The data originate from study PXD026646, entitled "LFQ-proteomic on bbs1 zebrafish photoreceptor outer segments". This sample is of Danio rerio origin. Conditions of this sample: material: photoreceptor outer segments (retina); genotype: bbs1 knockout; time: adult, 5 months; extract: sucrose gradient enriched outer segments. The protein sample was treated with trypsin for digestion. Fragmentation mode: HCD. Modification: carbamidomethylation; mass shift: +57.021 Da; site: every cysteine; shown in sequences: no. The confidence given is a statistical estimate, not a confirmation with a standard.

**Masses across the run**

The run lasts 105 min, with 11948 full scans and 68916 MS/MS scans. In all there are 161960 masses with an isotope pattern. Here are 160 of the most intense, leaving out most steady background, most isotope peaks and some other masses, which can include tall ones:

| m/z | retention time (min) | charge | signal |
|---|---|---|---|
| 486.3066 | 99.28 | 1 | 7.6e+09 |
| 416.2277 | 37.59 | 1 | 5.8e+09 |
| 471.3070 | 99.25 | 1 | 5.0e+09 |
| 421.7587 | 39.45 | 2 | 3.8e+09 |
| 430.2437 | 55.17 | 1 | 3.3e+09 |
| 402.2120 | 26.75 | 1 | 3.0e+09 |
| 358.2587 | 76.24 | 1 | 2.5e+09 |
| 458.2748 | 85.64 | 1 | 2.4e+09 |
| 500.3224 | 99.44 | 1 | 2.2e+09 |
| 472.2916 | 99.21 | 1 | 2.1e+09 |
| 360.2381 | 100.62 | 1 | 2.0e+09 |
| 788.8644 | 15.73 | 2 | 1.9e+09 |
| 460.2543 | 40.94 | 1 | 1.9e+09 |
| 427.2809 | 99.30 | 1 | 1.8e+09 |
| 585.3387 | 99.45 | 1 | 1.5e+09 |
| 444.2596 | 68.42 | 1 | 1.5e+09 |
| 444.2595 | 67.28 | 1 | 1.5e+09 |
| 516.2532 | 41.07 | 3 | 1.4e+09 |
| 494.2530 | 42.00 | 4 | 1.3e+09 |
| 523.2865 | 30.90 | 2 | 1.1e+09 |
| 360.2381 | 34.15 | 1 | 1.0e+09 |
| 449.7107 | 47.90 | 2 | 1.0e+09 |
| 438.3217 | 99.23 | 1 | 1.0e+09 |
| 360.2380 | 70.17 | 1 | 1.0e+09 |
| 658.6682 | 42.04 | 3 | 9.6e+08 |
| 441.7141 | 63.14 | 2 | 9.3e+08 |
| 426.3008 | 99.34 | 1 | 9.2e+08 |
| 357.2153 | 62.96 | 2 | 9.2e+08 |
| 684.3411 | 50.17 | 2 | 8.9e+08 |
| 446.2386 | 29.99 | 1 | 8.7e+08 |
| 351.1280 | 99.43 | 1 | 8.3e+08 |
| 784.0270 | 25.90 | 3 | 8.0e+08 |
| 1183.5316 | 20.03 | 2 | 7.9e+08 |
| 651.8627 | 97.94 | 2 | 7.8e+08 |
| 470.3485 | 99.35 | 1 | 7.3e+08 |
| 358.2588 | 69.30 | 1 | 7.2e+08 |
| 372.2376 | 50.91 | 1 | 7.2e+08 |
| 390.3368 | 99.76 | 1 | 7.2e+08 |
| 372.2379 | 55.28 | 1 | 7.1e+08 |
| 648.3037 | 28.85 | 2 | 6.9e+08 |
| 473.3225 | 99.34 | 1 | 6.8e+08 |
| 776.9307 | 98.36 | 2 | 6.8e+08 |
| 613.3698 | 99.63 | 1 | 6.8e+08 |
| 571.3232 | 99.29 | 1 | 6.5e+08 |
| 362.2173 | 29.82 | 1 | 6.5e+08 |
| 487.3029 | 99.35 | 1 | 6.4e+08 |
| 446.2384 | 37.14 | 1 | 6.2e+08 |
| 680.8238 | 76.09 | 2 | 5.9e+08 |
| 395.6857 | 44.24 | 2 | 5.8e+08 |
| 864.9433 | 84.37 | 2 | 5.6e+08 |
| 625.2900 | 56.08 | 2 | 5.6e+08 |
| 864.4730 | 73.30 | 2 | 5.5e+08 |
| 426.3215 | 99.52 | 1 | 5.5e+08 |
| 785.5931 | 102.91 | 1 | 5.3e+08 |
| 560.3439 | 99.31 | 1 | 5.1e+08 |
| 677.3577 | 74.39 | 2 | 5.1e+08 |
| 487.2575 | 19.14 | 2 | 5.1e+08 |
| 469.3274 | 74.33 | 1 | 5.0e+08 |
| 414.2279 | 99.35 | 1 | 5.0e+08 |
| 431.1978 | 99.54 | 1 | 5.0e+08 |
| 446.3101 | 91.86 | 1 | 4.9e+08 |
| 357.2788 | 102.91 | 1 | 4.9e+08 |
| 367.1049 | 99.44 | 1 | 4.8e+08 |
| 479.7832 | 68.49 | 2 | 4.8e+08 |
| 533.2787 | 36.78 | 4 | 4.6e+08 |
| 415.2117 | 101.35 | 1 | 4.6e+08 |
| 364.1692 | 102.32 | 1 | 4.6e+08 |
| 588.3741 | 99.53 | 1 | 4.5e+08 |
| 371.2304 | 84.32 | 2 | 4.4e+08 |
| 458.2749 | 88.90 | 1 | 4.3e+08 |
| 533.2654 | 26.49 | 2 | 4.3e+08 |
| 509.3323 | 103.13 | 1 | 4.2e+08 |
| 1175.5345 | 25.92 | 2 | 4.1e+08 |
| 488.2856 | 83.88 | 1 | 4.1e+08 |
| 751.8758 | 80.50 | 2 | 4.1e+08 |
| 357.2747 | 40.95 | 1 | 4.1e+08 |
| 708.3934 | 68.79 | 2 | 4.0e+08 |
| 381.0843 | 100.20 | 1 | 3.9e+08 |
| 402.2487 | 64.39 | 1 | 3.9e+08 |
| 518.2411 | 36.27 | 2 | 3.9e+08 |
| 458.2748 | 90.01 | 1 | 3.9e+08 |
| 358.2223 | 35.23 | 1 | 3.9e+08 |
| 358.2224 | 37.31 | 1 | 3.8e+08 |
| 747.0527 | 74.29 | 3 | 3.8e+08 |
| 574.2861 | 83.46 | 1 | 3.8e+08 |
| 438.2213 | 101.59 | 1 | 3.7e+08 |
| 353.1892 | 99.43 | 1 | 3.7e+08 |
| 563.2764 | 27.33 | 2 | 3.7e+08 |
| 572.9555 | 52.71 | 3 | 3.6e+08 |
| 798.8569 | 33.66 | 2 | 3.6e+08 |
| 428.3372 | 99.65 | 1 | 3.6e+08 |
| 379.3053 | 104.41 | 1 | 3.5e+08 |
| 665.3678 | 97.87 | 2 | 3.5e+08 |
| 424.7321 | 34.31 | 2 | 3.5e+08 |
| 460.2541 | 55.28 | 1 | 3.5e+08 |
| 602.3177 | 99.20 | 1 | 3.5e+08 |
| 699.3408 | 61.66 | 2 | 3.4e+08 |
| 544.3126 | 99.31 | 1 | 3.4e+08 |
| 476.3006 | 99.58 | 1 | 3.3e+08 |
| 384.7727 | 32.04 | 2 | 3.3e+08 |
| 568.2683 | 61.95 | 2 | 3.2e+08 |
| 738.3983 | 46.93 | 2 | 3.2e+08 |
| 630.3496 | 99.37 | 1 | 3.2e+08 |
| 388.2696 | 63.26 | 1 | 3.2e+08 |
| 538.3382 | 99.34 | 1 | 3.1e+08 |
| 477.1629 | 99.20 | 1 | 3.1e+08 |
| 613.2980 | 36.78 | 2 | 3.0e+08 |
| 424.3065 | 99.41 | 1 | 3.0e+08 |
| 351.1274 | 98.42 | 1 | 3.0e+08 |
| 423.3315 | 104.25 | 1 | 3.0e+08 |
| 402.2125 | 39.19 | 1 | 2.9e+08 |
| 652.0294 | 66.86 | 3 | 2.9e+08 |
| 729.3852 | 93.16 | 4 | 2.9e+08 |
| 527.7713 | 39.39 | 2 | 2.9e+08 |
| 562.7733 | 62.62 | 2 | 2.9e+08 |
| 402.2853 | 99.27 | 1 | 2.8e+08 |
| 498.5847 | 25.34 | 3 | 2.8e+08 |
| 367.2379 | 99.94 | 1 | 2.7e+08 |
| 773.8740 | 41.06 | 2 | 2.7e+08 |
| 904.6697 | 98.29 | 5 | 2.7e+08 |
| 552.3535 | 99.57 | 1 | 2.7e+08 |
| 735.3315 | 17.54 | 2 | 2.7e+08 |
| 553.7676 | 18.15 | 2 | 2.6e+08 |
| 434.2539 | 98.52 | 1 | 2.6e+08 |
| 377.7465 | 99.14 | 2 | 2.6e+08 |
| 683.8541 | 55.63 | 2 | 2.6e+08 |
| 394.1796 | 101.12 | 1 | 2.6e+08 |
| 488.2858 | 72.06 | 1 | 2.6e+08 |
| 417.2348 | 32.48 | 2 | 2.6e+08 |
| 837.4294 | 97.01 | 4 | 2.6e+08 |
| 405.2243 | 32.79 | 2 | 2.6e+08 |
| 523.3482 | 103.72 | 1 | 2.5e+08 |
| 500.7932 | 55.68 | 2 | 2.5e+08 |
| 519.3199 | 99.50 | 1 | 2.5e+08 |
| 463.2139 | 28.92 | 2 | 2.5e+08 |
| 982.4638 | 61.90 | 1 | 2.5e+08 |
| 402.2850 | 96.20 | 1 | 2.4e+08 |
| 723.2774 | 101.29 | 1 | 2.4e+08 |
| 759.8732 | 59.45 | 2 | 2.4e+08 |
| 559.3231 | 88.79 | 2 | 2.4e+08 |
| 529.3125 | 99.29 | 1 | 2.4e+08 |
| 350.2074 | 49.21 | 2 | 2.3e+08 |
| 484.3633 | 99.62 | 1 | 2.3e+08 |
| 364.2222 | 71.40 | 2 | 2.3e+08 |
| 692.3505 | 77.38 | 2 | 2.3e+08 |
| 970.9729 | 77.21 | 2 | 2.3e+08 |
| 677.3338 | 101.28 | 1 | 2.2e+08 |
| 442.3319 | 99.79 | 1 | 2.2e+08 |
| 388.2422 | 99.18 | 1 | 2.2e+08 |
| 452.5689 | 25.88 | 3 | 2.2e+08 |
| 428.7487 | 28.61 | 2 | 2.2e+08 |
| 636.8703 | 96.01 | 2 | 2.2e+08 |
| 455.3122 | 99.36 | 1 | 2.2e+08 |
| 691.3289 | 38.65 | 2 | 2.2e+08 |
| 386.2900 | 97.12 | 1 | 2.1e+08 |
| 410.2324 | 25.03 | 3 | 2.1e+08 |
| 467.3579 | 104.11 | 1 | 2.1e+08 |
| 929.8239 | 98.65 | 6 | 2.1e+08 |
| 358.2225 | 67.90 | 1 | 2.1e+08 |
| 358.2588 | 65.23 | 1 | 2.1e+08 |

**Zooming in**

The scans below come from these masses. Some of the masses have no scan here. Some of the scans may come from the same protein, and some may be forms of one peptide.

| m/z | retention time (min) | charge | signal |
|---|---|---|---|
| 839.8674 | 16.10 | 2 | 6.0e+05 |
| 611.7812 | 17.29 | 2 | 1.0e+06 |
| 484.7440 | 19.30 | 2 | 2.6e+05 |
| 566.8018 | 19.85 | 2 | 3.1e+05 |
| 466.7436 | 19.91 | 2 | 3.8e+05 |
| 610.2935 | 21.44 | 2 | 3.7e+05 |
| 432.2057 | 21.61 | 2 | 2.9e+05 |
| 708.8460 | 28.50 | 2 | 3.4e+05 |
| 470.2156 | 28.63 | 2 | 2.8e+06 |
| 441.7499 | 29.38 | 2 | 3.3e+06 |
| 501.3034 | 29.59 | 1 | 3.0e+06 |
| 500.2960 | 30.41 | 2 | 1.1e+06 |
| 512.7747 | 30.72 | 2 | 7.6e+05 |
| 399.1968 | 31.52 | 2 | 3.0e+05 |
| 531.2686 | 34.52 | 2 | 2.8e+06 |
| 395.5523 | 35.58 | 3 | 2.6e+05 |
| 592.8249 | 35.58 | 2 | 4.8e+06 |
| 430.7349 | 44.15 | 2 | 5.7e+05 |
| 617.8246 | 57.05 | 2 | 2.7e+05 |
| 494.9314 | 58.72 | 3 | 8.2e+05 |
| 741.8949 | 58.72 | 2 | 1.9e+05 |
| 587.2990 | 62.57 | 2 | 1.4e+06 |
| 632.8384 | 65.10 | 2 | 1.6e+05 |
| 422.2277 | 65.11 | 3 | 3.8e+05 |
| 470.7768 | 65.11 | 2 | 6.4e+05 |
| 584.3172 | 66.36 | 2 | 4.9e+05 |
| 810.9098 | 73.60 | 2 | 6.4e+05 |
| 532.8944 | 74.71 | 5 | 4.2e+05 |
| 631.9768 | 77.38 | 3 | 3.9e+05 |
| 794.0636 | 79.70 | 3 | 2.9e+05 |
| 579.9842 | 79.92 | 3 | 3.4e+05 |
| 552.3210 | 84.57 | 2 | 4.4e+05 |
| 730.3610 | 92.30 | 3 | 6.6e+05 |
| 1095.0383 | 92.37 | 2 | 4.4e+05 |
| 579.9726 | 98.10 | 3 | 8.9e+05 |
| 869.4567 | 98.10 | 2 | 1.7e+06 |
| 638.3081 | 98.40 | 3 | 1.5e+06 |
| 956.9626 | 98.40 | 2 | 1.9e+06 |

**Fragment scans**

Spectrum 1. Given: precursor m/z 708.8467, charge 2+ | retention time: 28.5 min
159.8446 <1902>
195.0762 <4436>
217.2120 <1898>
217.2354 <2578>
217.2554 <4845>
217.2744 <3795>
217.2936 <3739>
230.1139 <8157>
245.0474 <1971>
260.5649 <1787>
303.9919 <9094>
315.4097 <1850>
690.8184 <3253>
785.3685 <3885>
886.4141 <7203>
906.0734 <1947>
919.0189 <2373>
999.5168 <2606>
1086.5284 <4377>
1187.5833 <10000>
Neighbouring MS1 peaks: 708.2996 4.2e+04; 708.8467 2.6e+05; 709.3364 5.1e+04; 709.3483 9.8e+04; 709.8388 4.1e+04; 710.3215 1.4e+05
Peak labels: [(785.3685, "y7"), (886.4141, "y8"), (999.5168, "y9"), (1086.5284, "y10"), (1187.5833, "y11"), (230.1139, "b2")]
Call: TQTSITESSATYK
Confidence: strong
Competing matches: nothing close
From: Signal recognition particle receptor subunit beta (srprb, Q6DGW3)

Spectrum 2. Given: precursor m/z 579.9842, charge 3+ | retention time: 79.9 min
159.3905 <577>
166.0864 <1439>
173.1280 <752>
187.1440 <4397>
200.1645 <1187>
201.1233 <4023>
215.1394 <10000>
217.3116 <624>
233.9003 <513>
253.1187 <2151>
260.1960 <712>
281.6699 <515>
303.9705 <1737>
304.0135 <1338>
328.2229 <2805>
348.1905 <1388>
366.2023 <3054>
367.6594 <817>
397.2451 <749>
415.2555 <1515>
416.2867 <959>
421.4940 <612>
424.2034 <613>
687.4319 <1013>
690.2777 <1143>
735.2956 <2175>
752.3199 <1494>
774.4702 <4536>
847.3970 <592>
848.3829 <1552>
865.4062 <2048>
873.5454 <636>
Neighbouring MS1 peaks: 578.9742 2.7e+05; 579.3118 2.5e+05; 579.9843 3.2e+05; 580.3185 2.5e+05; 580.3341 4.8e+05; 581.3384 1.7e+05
Peak labels: [(260.1960, "y2"), (416.2867, "y4"), (687.4319, "y7"), (774.4702, "y8"), (873.5454, "y9"), (752.3199, "b6"), (865.4062, "b7"), (735.2956, "b6-NH3"), (367.6594, "b6-H2O(2+)"), (847.3970, "b7-H2O"), (848.3829, "b7-NH3"), (424.2034, "b7-H2O(2+)")]
Call: QDEHLELVSGTIGVLK
Confidence: strong
Competing matches: nothing close
From: Stx6 protein (stx6, Q567Y3)

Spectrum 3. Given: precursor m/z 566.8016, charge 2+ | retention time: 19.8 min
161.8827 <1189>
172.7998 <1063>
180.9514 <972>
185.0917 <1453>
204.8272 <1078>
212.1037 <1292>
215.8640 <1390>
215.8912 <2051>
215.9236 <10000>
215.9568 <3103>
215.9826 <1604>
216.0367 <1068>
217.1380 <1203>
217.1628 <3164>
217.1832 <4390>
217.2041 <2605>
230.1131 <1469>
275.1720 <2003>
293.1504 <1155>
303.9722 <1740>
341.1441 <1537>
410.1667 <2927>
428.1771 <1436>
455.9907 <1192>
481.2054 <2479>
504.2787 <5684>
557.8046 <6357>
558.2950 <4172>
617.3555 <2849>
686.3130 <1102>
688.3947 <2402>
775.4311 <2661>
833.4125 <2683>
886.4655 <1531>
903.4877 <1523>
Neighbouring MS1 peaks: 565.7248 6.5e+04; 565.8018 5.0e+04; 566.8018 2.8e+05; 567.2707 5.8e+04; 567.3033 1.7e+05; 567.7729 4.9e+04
Peak labels: [(275.1720, "y3"), (504.2787, "y6"), (617.3555, "y7"), (688.3947, "y8"), (775.4311, "y9"), (903.4877, "y10"), (230.1131, "b2"), (886.4655, "y10-NH3"), (212.1037, "b2-H2O"), (341.1441, "b3-NH3"), (428.1771, "b4-NH3"), (557.8046, "prec-H2O(2+)"), (558.2950, "prec-NH3(2+)")]
Call: QTQSAIGTAAGK
Confidence: very strong
Competing matches: nothing close
From: Adipogenesis regulatory factor protein-like (si:ch211-59p23.1, A0AB13A846)

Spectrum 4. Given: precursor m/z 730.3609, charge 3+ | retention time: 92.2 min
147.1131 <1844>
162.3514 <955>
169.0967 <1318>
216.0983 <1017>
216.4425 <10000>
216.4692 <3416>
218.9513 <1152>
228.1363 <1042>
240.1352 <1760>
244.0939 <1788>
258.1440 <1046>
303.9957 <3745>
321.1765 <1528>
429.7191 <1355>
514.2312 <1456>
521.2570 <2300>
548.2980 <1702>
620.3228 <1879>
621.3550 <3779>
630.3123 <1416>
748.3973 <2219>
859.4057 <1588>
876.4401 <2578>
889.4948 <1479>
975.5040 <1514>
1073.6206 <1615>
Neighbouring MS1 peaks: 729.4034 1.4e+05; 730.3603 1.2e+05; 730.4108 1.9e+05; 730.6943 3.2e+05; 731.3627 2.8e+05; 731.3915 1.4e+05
Peak labels: [(147.1131, "y1"), (321.1765, "y3"), (521.2570, "y5"), (620.3228, "y6"), (876.4401, "y8"), (975.5040, "y9"), (258.1440, "b3"), (630.3123, "b7"), (859.4057, "y8-NH3"), (429.7191, "y8-H2O(2+)"), (240.1352, "b3-H2O")]
Call: GVTDSAVQAAQDAVQQVAESSK
Confidence: strong
Competing matches: nothing close
From: Adipogenesis regulatory factor protein-like (si:ch211-59p23.1, A0AB13A846)

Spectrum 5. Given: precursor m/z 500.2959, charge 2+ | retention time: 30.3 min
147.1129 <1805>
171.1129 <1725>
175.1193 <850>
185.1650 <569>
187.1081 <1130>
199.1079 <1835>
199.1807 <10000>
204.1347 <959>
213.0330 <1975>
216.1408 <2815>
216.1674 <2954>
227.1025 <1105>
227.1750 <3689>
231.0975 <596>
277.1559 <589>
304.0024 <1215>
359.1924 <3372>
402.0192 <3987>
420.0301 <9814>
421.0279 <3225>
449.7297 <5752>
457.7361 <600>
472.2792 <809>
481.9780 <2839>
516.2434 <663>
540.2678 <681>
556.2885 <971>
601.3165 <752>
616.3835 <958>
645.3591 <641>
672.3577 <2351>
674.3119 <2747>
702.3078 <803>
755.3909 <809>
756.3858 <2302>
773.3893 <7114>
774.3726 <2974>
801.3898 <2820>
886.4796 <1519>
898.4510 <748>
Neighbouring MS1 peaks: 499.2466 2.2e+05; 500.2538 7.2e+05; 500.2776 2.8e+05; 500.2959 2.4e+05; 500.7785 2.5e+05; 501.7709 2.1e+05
Peak labels: [(147.1129, "y1"), (645.3591, "y5"), (227.1750, "b2"), (755.3909, "y6-H2O"), (756.3858, "y6-NH3"), (199.1807, "a2")]
Call: LIQQQLEK
Confidence: weak
Competing matches: nothing close
From: Signal recognition particle receptor subunit beta (srprb, Q6DGW3), if the peptide is right
Apparently also in the isolation window: TPEAELPDK (2+), giving b2 199.1079, y3 359.1924, y4 472.2792, y5 601.3165, y6 672.3577, y8 898.4510

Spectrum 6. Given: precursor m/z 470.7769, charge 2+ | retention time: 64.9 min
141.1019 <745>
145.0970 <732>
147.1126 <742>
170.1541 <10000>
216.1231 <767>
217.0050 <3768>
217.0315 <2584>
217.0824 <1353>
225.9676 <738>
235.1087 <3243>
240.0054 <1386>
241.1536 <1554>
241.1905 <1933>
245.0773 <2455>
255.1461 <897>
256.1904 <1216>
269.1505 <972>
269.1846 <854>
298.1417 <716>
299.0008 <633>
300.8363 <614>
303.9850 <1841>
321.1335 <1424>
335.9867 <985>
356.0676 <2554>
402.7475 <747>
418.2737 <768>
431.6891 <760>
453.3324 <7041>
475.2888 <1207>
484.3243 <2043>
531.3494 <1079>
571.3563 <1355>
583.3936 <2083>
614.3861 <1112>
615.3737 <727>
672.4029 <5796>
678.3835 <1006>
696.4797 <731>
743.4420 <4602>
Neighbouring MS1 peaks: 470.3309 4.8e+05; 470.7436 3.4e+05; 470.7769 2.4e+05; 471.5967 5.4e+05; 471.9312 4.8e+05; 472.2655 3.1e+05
Peak labels: [(484.3243, "y4"), (583.3936, "y5"), (696.4797, "y6"), (245.0773, "b2"), (217.0824, "a2")]
Call: DELVLPVR
Confidence: strong
Competing matches: nothing close
From: Integral membrane protein 2Cb isoform X1 (itm2cb, A0AC58GGL1)

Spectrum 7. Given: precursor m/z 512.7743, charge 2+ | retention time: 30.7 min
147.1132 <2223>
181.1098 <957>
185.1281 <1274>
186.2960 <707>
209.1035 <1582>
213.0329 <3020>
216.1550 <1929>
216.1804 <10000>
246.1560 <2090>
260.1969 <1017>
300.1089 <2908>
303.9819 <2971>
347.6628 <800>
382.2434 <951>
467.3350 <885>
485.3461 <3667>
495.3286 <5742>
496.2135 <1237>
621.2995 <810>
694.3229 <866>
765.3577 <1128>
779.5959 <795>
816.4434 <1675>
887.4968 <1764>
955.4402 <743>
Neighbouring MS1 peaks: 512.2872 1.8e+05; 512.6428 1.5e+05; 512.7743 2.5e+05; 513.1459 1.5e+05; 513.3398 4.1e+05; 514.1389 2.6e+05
Peak labels: [(147.1132, "y1"), (260.1969, "y2"), (816.4434, "y7"), (887.4968, "y8"), (209.1035, "b2"), (694.3229, "b6"), (347.6628, "b6(2+)"), (765.3577, "b7"), (181.1098, "a2")]
Call: HADIEQALK
Confidence: very strong
Competing matches: nothing close
From: Aldehyde dehydrogenase family 3 member A2 (aldh3a1, A0AC58HCP2)

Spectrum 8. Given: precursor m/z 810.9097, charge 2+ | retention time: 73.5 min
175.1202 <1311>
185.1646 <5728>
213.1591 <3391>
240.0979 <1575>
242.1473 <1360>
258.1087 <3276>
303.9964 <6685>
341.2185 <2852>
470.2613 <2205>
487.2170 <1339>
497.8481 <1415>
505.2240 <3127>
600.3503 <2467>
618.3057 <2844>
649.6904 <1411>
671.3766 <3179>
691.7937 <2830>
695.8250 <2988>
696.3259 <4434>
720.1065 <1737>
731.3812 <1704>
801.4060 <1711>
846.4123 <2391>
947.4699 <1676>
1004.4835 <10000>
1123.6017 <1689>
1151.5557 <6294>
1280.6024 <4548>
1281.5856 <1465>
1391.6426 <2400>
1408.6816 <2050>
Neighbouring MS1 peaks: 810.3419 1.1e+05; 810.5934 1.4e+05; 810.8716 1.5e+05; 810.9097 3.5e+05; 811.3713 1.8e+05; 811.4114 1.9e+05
Peak labels: [(505.2240, "y4"), (618.3057, "y5"), (731.3812, "y6"), (846.4123, "y7"), (947.4699, "y8"), (1004.4835, "y9"), (1151.5557, "y10"), (1280.6024, "y11"), (1408.6816, "y12"), (213.1591, "b2"), (341.2185, "b3"), (470.2613, "b4"), (487.2170, "y4-H2O"), (1391.6426, "y12-NH3"), (695.8250, "y12-H2O(2+)"), (696.3259, "y12-NH3(2+)"), (185.1646, "a2"), (240.0979, "int(QE-H2O)"), (242.1473, "int(IQ)"), (258.1087, "int(QE)")]
Call: VIQEFGTDILNEDK
Confidence: very strong
Competing matches: nothing close
From: Bifunctional coenzyme A synthase (coasy, Q66HW0)

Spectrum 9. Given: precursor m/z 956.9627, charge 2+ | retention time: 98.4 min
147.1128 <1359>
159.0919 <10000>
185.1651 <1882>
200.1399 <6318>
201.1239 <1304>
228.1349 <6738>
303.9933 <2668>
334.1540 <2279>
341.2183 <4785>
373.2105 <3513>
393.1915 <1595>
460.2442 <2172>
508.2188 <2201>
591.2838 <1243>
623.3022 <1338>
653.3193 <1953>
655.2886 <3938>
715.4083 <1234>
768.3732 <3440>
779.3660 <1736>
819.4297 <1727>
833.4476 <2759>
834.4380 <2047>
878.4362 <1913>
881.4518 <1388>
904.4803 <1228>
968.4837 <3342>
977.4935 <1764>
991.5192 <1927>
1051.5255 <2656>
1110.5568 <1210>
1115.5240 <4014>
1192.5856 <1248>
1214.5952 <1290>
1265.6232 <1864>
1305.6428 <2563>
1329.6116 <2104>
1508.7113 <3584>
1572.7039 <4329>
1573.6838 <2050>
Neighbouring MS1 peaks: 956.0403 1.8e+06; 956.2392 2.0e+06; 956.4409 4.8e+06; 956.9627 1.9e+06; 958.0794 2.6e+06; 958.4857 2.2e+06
Peak labels: [(393.1915, "y3"), (508.2188, "y4"), (655.2886, "y5"), (768.3732, "y6"), (881.4518, "y7"), (968.4837, "y8"), (1115.5240, "y9"), (1214.5952, "y10"), (1329.6116, "y11"), (1572.7039, "y13"), (228.1349, "b2"), (341.2183, "b3"), (1051.5255, "y9-CH4SO"), (1265.6232, "y11-CH4SO"), (1508.7113, "y13-CH4SO"), (200.1399, "a2"), (201.1239, "int(SL)")]
Call: NLINEDVM(+15.99)SLLFDM(+15.99)AR
Confidence: very strong
Competing matches: nothing close
From: Glucose-6-phosphate isomerase (gpia, A0A8M1PDD1)

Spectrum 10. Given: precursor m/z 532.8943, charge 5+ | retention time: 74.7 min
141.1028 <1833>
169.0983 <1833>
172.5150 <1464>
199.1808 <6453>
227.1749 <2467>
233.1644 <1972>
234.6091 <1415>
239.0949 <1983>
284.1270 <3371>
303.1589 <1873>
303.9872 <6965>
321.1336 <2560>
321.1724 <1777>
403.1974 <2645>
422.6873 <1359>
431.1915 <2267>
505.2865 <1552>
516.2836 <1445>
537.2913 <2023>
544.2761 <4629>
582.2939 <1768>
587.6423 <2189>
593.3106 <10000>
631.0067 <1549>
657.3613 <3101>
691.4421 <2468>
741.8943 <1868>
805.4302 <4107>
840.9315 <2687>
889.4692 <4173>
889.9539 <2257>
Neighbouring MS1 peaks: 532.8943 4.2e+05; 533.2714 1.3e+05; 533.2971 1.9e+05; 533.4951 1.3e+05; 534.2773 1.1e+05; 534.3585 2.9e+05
Peak labels: [(805.4302, "y13(2+)"), (537.2913, "y13(3+)"), (840.9315, "y14(2+)"), (889.4692, "y15(2+)"), (593.3106, "y15(3+)"), (631.0067, "y16(3+)"), (227.1749, "b2"), (657.3613, "b6"), (199.1808, "a2"), (141.1028, "int(PA-CO)"), (169.0983, "int(PA)"), (284.1270, "int(PAD)"), (431.1915, "int(PADF)"), (544.2761, "int(PADFL)")]
Call: LIPADFLIPAQSQHPIRDNLHHK
Confidence: strong
Competing matches: nothing close
From: Glucose-6-phosphate isomerase (gpia, A0A8M1PDD1)

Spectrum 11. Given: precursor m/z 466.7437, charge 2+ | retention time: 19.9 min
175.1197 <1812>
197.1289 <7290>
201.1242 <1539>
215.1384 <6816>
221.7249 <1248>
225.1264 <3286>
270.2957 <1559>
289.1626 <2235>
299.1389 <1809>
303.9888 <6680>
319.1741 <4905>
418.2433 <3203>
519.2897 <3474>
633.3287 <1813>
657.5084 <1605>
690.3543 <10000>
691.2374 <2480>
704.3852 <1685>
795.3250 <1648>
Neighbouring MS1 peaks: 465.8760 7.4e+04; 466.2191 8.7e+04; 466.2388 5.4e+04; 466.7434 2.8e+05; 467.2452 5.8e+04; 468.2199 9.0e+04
Peak labels: [(175.1197, "y1"), (319.1741, "y3"), (418.2433, "y4"), (519.2897, "y5"), (633.3287, "y6"), (690.3543, "y7"), (225.1264, "b2-H2O"), (215.1384, "a2"), (201.1242, "int(TV)")]
Call: EIGNTVSGR
Confidence: very strong
Competing matches: nothing close
From: Histone deacetylase complex subunit SAP18 (sap18, Q6PC41)

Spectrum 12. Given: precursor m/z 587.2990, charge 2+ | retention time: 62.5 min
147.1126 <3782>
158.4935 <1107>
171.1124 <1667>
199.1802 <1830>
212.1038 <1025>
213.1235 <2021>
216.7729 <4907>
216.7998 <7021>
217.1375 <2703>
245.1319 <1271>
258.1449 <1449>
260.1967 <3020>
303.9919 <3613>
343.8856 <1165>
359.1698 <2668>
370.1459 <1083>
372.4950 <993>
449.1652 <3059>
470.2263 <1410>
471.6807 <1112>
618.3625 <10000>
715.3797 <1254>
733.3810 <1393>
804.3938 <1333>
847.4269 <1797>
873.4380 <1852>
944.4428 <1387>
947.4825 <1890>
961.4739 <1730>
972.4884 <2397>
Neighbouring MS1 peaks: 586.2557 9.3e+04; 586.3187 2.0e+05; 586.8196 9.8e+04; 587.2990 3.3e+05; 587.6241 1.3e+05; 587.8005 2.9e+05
Peak labels: [(147.1126, "y1"), (260.1967, "y2"), (618.3625, "y5"), (733.3810, "y6"), (847.4269, "y7"), (961.4739, "y8"), (213.1235, "b2"), (715.3797, "y6-H2O"), (944.4428, "y8-NH3"), (359.1698, "int(PNF)")]
Call: (+42.01)-GLNNDPNFIK
Confidence: very strong
Competing matches: nothing close
From: Glucose-6-phosphate isomerase (gpia, A0A8M1PDD1)

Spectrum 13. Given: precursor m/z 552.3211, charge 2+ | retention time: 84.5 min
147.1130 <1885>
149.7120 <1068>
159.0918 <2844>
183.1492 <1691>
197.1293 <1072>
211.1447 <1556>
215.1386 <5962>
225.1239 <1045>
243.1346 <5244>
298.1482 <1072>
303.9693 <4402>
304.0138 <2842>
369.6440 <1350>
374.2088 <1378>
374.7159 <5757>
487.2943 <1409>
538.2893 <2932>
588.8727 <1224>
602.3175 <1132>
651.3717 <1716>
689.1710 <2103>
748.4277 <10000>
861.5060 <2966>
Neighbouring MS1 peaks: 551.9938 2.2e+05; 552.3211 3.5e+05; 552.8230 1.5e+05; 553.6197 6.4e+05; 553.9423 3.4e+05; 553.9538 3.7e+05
Peak labels: [(147.1130, "y1"), (538.2893, "y4"), (651.3717, "y5"), (748.4277, "y6"), (374.7159, "y6(2+)"), (861.5060, "y7"), (243.1346, "b2"), (225.1239, "b2-H2O"), (215.1386, "a2"), (183.1492, "int(LP-CO)"), (211.1447, "int(LP)"), (374.2088, "int(PLY)"), (487.2943, "int(LPLY)"), (602.3175, "int(PLYLD)")]
Call: ELLPLYLDK
Confidence: very strong
Competing matches: nothing close
From: Aldehyde dehydrogenase family 3 member A2 (aldh3a1, A0AC58HCP2)

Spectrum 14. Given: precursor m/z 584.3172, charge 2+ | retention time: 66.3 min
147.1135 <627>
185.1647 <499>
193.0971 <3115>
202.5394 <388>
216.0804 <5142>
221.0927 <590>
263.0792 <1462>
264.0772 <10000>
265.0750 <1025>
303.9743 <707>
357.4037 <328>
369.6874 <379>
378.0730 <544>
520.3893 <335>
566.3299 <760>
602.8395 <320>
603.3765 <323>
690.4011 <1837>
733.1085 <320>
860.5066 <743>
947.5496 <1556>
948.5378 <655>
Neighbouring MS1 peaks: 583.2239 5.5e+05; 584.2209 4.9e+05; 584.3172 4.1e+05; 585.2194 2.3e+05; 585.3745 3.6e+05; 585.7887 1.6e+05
Peak labels: no assignments
Call: unassigned

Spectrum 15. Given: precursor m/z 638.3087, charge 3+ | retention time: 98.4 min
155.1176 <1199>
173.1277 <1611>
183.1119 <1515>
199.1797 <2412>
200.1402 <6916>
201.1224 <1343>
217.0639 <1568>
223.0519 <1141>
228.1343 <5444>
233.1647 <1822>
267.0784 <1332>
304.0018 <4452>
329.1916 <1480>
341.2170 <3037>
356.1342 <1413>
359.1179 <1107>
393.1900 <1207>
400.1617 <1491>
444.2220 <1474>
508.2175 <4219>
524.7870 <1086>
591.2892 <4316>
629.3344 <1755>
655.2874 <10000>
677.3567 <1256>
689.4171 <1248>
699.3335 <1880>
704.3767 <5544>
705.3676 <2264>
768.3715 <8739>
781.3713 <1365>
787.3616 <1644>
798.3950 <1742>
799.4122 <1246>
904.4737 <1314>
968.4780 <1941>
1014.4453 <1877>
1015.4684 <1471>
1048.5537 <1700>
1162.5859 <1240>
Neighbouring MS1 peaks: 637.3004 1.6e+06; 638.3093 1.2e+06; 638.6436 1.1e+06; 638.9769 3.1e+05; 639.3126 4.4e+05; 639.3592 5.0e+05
The same neutral mass as scan 9, in a different charge state and at about the same time. Recurring here: that scan's b2, b3, y3, y4, y5, y6 and y8.
Peak labels: [(393.1900, "y3"), (508.2175, "y4"), (655.2874, "y5"), (768.3715, "y6"), (968.4780, "y8"), (228.1343, "b2"), (341.2170, "b3"), (699.3335, "b6"), (798.3950, "b7"), (329.1916, "y3-CH4SO"), (444.2220, "y4-CH4SO"), (591.2892, "y5-CH4SO"), (781.3713, "b7-NH3"), (1014.4453, "b9-H2O"), (200.1402, "a2"), (173.1277, "int(SL-CO)"), (183.1119, "int(SL-H2O)"), (201.1224, "int(SL)"), (359.1179, "int(NED)")]
Call: NLINEDVM(+15.99)SLLFDM(+15.99)AR
Confidence: very strong
Competing matches: nothing close
From: Glucose-6-phosphate isomerase (gpia, A0A8M1PDD1)

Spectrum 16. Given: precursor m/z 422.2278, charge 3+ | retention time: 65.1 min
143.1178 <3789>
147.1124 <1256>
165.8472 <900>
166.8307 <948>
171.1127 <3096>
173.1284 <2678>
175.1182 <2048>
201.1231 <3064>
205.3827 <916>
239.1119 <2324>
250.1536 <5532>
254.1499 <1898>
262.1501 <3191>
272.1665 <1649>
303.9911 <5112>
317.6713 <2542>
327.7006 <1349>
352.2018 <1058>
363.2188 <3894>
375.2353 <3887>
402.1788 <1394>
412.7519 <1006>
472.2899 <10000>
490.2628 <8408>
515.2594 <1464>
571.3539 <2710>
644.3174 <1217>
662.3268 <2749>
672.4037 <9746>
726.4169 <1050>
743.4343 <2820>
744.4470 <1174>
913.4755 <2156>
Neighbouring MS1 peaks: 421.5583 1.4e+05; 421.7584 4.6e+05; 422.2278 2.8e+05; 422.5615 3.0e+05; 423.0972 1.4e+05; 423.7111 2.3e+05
Peak labels: [(175.1182, "y1"), (262.1501, "y2"), (375.2353, "y3"), (490.2628, "y4"), (913.4755, "y7"), (515.2594, "b4"), (662.3268, "b5"), (644.3174, "b5-H2O"), (402.1788, "int(THY)")]
Call: ITHYFIDLSR
Confidence: very strong
Competing matches: nothing close
From: Phytanoyl-CoA hydroxylase-interacting protein (phyhip, A0A2R8QFV4)
Apparently also in the isolation window: VATVSLPR (2+), giving b2 171.1127, y4 472.2899, y5 571.3539, y6 672.4037, y7 743.4343

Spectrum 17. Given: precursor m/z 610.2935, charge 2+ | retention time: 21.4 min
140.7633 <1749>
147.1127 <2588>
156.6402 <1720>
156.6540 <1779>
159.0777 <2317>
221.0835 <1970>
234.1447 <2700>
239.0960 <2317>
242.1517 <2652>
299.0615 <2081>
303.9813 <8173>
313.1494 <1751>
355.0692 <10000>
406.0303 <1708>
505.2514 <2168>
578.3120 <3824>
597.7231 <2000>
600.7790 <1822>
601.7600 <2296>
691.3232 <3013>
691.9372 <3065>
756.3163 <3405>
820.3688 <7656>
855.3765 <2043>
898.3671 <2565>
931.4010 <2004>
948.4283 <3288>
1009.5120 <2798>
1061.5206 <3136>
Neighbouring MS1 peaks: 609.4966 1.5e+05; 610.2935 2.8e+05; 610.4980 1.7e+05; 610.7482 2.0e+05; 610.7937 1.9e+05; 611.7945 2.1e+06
Peak labels: [(147.1127, "y1"), (234.1447, "y2"), (691.3232, "y6"), (820.3688, "y7"), (948.4283, "y8"), (1061.5206, "y9"), (159.0777, "b2"), (931.4010, "y8-NH3")]
Call: SALQEEEQASK
Confidence: very strong
Competing matches: nothing close
From: Kinesin-like protein (kif2a, A0A8M2BEB6)

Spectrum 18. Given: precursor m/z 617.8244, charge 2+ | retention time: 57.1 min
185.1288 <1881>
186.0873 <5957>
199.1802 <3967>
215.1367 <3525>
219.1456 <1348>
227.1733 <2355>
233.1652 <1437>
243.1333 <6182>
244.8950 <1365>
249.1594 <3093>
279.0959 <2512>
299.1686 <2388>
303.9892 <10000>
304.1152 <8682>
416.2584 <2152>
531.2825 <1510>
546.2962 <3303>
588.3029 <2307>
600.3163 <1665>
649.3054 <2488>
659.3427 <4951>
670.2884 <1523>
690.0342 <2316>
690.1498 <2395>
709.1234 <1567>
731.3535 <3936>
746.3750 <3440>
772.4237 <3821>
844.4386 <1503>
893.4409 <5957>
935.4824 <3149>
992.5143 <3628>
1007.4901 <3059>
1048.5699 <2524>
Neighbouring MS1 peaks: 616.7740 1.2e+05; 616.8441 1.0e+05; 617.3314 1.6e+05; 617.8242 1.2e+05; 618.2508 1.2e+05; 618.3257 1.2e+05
Peak labels: [(546.2962, "y6"), (893.4409, "y9"), (992.5143, "y10"), (243.1333, "b2"), (746.3750, "b7"), (600.3163, "y7-NH3"), (215.1367, "a2")]
Call: IEVFEAGTVGGR
Confidence: strong
Competing matches: nothing close
From: Prenylcysteine oxidase 1 isoform X1 (pcyox1, A0AC58GK31)

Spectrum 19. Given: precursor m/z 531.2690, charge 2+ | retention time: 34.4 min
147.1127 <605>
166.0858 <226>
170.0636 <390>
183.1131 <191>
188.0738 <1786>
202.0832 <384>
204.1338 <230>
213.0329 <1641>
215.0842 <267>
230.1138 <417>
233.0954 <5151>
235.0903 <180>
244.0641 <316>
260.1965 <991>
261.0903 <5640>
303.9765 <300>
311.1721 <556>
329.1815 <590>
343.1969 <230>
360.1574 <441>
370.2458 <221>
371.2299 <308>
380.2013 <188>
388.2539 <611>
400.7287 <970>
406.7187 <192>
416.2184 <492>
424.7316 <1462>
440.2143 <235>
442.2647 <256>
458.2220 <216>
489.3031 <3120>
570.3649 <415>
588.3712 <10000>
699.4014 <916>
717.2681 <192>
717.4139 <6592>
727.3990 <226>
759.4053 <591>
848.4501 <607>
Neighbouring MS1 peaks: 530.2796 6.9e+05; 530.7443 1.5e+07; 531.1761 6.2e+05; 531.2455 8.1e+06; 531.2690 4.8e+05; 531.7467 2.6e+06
Peak labels: [(147.1127, "y1"), (204.1338, "y2"), (759.4053, "y7"), (380.2013, "y7(2+)"), (202.0832, "b2")]
Call: SNTPIMVDGK
Confidence: strong
Competing matches: nothing close
From: a variant or close relative of Glucose-6-phosphate isomerase (gpia, A0A8M1PDD1)

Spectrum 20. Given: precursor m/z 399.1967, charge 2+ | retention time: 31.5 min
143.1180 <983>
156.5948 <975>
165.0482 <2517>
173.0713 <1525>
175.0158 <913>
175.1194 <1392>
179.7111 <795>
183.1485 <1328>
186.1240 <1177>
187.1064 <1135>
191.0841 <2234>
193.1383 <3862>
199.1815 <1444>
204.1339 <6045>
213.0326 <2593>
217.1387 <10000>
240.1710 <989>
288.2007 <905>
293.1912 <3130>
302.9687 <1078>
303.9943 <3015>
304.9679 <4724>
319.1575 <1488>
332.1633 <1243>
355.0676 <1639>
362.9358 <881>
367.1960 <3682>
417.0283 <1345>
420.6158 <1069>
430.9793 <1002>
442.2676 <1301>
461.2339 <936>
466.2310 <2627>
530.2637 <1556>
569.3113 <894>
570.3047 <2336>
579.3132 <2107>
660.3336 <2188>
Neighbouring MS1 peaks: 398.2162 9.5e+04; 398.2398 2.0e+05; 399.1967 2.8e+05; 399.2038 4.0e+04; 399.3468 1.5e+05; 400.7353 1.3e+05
Peak labels: [(204.1339, "y2"), (319.1575, "y3"), (466.2310, "y4"), (579.3132, "y5"), (332.1633, "b3"), (186.1240, "y2-H2O"), (187.1064, "y2-NH3"), (530.2637, "b5-CH4SO"), (191.0841, "a2"), (367.1960, "prec-CH4SO(2+)")]
Call: M(+15.99)AIFDGK
Confidence: moderate
Competing matches: nothing close
From: Prenylcysteine oxidase 1 isoform X1 (pcyox1, A0AC58GK31), if the peptide is right

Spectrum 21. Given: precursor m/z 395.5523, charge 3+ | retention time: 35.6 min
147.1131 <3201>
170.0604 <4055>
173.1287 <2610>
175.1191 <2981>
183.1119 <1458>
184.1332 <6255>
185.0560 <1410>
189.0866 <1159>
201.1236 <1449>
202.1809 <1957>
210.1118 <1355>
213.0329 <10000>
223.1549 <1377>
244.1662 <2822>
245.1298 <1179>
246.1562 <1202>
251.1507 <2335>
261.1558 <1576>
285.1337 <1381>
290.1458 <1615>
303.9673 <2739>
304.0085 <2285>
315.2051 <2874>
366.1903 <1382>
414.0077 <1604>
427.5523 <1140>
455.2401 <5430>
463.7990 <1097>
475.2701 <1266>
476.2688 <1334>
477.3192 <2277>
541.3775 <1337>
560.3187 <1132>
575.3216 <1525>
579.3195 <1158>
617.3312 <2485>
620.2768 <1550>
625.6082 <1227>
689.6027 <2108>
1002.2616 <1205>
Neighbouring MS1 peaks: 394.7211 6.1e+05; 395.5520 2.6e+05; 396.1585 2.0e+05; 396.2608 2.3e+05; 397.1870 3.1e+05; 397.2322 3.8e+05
Peak labels: [(147.1131, "y1"), (244.1662, "y2"), (315.2051, "y3"), (617.3312, "y6"), (285.1337, "b2"), (455.2401, "b4"), (366.1903, "b3-H2O")]
Call: HFVALSTNAPK
Confidence: very strong
Competing matches: nothing close
From: Glucose-6-phosphate isomerase (gpia, A0A8M1PDD1)

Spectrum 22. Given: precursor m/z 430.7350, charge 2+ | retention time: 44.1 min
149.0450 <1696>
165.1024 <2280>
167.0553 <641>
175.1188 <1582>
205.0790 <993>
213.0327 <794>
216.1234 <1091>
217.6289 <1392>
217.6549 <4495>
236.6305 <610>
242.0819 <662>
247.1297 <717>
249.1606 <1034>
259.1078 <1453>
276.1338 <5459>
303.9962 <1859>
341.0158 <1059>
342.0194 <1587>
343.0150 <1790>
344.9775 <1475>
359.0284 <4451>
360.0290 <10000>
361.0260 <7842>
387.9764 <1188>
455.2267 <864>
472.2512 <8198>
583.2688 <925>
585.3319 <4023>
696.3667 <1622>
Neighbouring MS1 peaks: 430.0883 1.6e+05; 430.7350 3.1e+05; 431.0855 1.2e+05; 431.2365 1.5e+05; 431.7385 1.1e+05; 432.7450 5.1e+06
Peak labels: [(175.1188, "y1"), (472.2512, "y4"), (236.6305, "y4(2+)"), (585.3319, "y5"), (276.1338, "b2"), (455.2267, "y4-NH3"), (696.3667, "y6-NH3"), (259.1078, "b2-NH3")]
Call: FQIPAER
Confidence: weak
Competing matches: nothing close
From: Phytanoyl-CoA hydroxylase-interacting protein (phyhip, A0A2R8QFV4), if the peptide is right

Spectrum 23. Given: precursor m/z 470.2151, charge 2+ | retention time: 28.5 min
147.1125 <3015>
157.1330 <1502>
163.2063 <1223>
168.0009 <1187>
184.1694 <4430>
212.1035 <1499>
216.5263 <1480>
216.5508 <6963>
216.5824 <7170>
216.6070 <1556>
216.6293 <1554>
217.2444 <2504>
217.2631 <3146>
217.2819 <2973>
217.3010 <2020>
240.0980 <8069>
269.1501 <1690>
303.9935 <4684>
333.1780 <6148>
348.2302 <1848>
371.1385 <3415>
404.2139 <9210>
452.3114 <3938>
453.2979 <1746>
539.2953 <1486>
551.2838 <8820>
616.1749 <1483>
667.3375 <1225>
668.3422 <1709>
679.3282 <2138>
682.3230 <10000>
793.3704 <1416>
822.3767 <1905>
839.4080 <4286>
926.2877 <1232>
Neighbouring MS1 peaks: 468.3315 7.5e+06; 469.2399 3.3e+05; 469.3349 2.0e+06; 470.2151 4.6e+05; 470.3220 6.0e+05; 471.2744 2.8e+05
Peak labels: [(147.1125, "y1"), (333.1780, "y3"), (404.2139, "y4"), (551.2838, "y5"), (682.3230, "y6"), (240.0980, "b2-H2O"), (371.1385, "b3-H2O")]
Call: EQMFAGEK
Confidence: very strong
Competing matches: nothing close
From: Glucose-6-phosphate isomerase (gpia, A0A8M1PDD1)

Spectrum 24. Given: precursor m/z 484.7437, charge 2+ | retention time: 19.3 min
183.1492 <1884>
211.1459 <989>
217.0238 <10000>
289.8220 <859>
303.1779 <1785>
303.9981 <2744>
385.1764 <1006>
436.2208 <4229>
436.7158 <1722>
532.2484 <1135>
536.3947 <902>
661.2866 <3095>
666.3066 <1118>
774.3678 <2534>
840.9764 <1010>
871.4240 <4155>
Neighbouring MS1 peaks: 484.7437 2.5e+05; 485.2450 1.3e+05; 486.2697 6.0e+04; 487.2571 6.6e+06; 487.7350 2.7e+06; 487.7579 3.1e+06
Peak labels: [(303.1779, "y3"), (532.2484, "y5"), (661.2866, "y6"), (774.3678, "y7"), (871.4240, "y8"), (436.2208, "y8(2+)"), (666.3066, "b6")]
Call: PPIENDAGR
Confidence: very strong
Competing matches: nothing close
From: thioredoxin-disulfide reductase (NADPH) (txnrd3, A0A8M1PCD1)

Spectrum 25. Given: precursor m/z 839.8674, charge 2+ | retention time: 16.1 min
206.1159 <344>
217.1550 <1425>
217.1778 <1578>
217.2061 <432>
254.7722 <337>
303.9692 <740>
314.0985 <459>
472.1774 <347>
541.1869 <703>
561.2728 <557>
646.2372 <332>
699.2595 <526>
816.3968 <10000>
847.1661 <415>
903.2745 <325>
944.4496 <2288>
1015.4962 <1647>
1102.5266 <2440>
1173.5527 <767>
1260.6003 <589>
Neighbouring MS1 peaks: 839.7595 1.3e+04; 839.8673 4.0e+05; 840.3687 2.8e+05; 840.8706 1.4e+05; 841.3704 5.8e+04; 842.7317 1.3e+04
Peak labels: [(561.2728, "y6"), (816.3968, "y9"), (944.4496, "y10"), (1015.4962, "y11"), (1102.5266, "y12"), (1173.5527, "y13"), (1260.6003, "y14"), (314.0985, "b3-H2O"), (646.2372, "b7-H2O")]
Call: EDSSSASAQPSAGNASGR
Confidence: strong
Competing matches: nothing close
From: HN1 protein (jpt1b, Q6TGZ7)

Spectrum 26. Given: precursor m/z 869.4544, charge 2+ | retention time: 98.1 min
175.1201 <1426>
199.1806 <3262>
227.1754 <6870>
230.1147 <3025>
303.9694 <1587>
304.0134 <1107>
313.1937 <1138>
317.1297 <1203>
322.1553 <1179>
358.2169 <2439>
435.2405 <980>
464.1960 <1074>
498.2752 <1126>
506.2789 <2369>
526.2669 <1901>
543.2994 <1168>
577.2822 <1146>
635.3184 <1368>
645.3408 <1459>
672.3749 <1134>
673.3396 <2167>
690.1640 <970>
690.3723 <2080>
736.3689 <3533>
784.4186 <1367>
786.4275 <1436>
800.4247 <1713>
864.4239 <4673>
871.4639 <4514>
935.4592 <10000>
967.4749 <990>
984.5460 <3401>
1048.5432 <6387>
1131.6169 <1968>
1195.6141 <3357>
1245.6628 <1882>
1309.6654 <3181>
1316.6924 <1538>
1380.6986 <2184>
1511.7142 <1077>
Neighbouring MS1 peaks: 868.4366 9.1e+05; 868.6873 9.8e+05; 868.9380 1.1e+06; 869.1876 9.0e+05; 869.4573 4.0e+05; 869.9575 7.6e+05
Peak labels: [(175.1201, "y1"), (322.1553, "y2"), (435.2405, "y3"), (506.2789, "y4"), (635.3184, "y5"), (736.3689, "y6"), (864.4239, "y7"), (935.4592, "y8"), (1048.5432, "y9"), (1195.6141, "y10"), (1309.6654, "y11"), (1380.6986, "y12"), (1511.7142, "y13"), (227.1754, "b2"), (358.2169, "b3"), (543.2994, "b5"), (690.3723, "b6"), (800.4247, "y7-CH4SO"), (871.4639, "y8-CH4SO"), (1131.6169, "y10-CH4SO"), (1245.6628, "y11-CH4SO"), (1316.6924, "y12-CH4SO"), (526.2669, "b5-NH3"), (673.3396, "b6-NH3"), (786.4275, "b7-NH3"), (984.5460, "b9-H2O"), (199.1806, "a2"), (230.1147, "int(QT)"), (317.1297, "int(MAN)"), (464.1960, "int(MANF)")]
Call: ILMANFLAQTEALM(+15.99)R
Confidence: very strong
Competing matches: nothing close
From: Glucose-6-phosphate isomerase (gpia, A0A8M1PDD1)

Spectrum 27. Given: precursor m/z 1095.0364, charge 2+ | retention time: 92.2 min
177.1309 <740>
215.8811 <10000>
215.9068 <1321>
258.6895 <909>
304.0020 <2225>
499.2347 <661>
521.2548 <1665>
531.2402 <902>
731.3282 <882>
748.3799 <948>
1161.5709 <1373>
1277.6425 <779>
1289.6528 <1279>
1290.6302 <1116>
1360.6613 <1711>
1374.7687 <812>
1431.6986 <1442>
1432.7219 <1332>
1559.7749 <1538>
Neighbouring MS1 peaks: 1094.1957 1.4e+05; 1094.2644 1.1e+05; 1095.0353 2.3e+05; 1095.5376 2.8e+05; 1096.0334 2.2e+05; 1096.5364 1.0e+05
Peak labels: [(521.2548, "y5"), (748.3799, "y7"), (1161.5709, "y11"), (1360.6613, "y13"), (1431.6986, "y14"), (1559.7749, "y15"), (531.2402, "b6")]
Call: GVTDSAVQAAQDAVQQVAESSK
Confidence: strong
Competing matches: nothing close
From: Adipogenesis regulatory factor protein-like (si:ch211-59p23.1, A0AB13A846)

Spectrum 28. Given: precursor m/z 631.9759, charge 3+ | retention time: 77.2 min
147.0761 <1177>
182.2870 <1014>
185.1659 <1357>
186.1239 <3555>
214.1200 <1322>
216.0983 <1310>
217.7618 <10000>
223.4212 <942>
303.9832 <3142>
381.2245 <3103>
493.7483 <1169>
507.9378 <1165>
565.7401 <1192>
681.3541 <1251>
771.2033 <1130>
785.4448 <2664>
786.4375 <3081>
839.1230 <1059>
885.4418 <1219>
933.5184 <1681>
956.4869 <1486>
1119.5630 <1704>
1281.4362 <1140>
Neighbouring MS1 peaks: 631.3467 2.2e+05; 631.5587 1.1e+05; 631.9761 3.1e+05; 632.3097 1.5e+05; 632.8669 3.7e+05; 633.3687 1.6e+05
Peak labels: [(381.2245, "y3"), (885.4418, "y7"), (956.4869, "y8"), (1119.5630, "y9"), (214.1200, "b2"), (186.1239, "a2")]
Call: NVNYVNAYAEFVEPHK
Confidence: strong
Competing matches: nothing close
From: thioredoxin-disulfide reductase (NADPH) (txnrd3, A0A8M1PCD1)

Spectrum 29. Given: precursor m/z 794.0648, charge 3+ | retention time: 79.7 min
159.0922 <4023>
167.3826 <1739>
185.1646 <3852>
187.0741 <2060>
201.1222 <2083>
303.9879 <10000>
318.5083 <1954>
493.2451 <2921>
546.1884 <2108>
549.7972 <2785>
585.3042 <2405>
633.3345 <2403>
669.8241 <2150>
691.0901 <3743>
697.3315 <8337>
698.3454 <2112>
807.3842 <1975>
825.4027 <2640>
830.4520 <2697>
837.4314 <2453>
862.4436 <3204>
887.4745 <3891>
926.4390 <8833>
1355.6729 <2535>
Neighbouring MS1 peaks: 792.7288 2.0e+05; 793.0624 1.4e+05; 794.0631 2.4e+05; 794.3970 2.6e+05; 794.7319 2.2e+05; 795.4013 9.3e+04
Peak labels: [(493.2451, "y5"), (697.3315, "y7"), (825.4027, "y8"), (926.4390, "y9"), (830.4520, "b7"), (887.4745, "b8"), (549.7972, "b10(2+)"), (585.3042, "b11(2+)"), (1355.6729, "b13"), (633.3345, "y7-CH4SO"), (862.4436, "y9-CH4SO"), (669.8241, "b13-NH3(2+)"), (185.1646, "a2"), (201.1222, "int(VT)")]
Call: VIGFHYLGPNAGEVTQGFGAAM(+15.99)K
Confidence: strong
Competing matches: nothing close
From: thioredoxin-disulfide reductase (NADPH) (txnrd3, A0A8M1PCD1)

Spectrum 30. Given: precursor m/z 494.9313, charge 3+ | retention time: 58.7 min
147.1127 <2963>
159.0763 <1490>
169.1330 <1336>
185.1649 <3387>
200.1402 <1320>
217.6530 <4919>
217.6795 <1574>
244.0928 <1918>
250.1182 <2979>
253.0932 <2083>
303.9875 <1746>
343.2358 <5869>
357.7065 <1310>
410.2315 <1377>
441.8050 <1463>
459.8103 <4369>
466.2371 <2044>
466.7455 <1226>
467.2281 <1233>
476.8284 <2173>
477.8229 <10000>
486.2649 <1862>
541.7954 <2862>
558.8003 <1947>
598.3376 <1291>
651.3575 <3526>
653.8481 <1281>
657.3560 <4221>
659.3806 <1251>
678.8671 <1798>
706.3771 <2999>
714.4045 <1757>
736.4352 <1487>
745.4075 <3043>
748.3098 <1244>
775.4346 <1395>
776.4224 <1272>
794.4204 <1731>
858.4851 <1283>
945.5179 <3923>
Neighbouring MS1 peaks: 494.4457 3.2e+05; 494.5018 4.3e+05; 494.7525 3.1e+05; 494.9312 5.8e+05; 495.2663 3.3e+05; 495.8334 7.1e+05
Peak labels: [(147.1127, "y1"), (343.2358, "y3"), (745.4075, "y7"), (858.4851, "y8"), (945.5179, "y9"), (541.7954, "y10(2+)"), (598.3376, "y11(2+)"), (706.3771, "y13(2+)"), (159.0763, "b2"), (653.8481, "y12-H2O(2+)"), (467.2281, "int(SEIH)")]
Call: ASEIHSLSSLDPVK
Confidence: very strong
Competing matches: nothing close
From: Prenylcysteine oxidase 1 isoform X1 (pcyox1, A0AC58GK31)

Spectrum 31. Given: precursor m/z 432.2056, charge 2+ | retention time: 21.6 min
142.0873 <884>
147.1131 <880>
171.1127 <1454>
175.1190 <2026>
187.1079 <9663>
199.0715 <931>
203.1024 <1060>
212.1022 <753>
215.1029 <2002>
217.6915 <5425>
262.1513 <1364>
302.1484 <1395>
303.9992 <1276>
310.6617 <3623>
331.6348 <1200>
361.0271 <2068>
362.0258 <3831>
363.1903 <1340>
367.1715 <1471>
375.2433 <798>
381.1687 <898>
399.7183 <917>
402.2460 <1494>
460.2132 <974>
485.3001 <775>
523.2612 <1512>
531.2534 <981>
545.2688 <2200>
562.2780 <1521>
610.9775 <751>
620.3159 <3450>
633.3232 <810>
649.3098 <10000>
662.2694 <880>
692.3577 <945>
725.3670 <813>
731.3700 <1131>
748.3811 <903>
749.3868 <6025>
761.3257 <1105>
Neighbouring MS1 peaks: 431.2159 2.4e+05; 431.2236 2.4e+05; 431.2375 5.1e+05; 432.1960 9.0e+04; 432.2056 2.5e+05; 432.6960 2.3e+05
Peak labels: [(175.1190, "y1"), (402.2460, "y3"), (562.2780, "y4"), (649.3098, "y5"), (748.3811, "y6"), (215.1029, "b2"), (187.1079, "a2")]
Call: DVSCLNR
Confidence: very strong
Competing matches: nothing close
From: Mitochondrial import inner membrane translocase subunit TIM50 (timm50, Q6NWD4)

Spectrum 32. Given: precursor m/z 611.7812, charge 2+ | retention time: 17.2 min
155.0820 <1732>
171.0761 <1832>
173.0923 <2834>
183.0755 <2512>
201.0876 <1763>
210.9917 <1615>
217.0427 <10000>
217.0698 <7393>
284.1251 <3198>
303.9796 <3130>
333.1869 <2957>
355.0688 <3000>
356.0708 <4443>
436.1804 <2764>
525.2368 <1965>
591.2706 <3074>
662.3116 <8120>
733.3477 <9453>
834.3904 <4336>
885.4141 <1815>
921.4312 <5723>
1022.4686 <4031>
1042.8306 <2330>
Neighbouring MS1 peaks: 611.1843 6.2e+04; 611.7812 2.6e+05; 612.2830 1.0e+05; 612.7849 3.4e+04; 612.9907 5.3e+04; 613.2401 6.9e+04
Peak labels: [(333.1869, "y3"), (591.2706, "y5"), (662.3116, "y6"), (733.3477, "y7"), (834.3904, "y8"), (921.4312, "y9"), (1022.4686, "y10"), (201.0876, "b2"), (183.0755, "b2-H2O"), (284.1251, "b3-H2O"), (173.0923, "a2")]
Call: EATSTAAEEASR
Confidence: very strong
Competing matches: nothing close
From: Adipogenesis regulatory factor protein-like (si:ch211-59p23.1, A0AB13A846)

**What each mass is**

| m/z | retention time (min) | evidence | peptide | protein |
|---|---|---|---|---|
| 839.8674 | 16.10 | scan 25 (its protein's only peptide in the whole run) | EDSSSASAQPSAGNASGR | jpt1b (rests on one peptide) |
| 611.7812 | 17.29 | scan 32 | EATSTAAEEASR | si:ch211-59p23.1 |
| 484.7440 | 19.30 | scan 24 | PPIENDAGR | txnrd3 |
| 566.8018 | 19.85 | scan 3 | QTQSAIGTAAGK | si:ch211-59p23.1 |
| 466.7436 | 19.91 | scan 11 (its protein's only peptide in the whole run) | EIGNTVSGR | sap18 (rests on one peptide) |
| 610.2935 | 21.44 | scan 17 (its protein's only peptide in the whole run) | SALQEEEQASK | kif2a (rests on one peptide) |
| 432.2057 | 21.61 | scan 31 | DVSCLNR | timm50 |
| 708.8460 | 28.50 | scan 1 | TQTSITESSATYK | srprb |
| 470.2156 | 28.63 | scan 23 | EQMFAGEK | gpia |
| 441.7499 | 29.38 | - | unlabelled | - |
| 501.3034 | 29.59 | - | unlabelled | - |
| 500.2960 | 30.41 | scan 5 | LIQQQLEK (only a guess) | srprb, if the peptide is right |
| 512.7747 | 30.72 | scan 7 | HADIEQALK | aldh3a1 |
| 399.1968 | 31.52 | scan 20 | M(+15.99)AIFDGK (uncertain) | pcyox1, if the peptide is right |
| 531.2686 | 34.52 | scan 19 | SNTPIMVDGK | a variant or close relative of gpia |
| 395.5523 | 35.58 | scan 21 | HFVALSTNAPK | gpia |
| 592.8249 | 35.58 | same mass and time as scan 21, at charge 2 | HFVALSTNAPK | gpia |
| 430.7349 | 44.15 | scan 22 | FQIPAER (uncertain) | phyhip, if the peptide is right |
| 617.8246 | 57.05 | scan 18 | IEVFEAGTVGGR | pcyox1 |
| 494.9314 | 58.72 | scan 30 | ASEIHSLSSLDPVK | pcyox1 |
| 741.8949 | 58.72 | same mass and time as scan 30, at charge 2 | ASEIHSLSSLDPVK | pcyox1 |
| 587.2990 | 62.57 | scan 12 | (+42.01)-GLNNDPNFIK | gpia |
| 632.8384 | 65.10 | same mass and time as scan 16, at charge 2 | ITHYFIDLSR | phyhip |
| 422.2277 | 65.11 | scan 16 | ITHYFIDLSR | phyhip |
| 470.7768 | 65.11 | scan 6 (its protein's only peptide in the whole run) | DELVLPVR | itm2cb (rests on one peptide) |
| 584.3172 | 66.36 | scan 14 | unlabelled | - |
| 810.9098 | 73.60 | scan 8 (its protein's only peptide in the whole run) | VIQEFGTDILNEDK | coasy (rests on one peptide) |
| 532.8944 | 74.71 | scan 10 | LIPADFLIPAQSQHPIRDNLHHK | gpia |
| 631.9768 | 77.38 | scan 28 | NVNYVNAYAEFVEPHK | txnrd3 |
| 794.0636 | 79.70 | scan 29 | VIGFHYLGPNAGEVTQGFGAAM(+15.99)K | txnrd3 |
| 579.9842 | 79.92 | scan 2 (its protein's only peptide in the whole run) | QDEHLELVSGTIGVLK | stx6 (rests on one peptide) |
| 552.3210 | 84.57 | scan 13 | ELLPLYLDK | aldh3a1 |
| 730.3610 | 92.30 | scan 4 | GVTDSAVQAAQDAVQQVAESSK | si:ch211-59p23.1 |
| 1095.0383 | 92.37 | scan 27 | GVTDSAVQAAQDAVQQVAESSK | si:ch211-59p23.1 |
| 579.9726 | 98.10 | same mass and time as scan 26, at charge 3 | ILMANFLAQTEALM(+15.99)R | gpia |
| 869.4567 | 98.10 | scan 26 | ILMANFLAQTEALM(+15.99)R | gpia |
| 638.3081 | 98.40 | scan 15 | NLINEDVM(+15.99)SLLFDM(+15.99)AR | gpia |
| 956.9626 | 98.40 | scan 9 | NLINEDVM(+15.99)SLLFDM(+15.99)AR | gpia |

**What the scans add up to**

- Scans 3, 4, 27 and 32: 3 peptides of Adipogenesis regulatory factor protein-like (si:ch211-59p23.1, A0AB13A846). These scans cover residues 21-66 of its 81 residues.
- Scans 7 and 13: 2 peptides of Aldehyde dehydrogenase family 3 member A2 (aldh3a1, A0AC58HCP2). These scans cover residues 39-47 and 150-158 of its 489 residues.
- Scans 9, 10, 12, 15, 19, 21, 23 and 26: 7 peptides of Glucose-6-phosphate isomerase (gpia, A0A8M1PDD1) or of its close relatives.
- Scans 18 and 30: 2 peptides of Prenylcysteine oxidase 1 isoform X1 (pcyox1, A0AC58GK31). These scans cover residues 63-74 and 379-392 of its 509 residues. Scan 20 may belong here too.
- Scans 24, 28 and 29: 3 peptides of thioredoxin-disulfide reductase (NADPH) (txnrd3, A0A8M1PCD1). These scans cover residues 2-10, 227-242 and 538-560 of its 602 residues.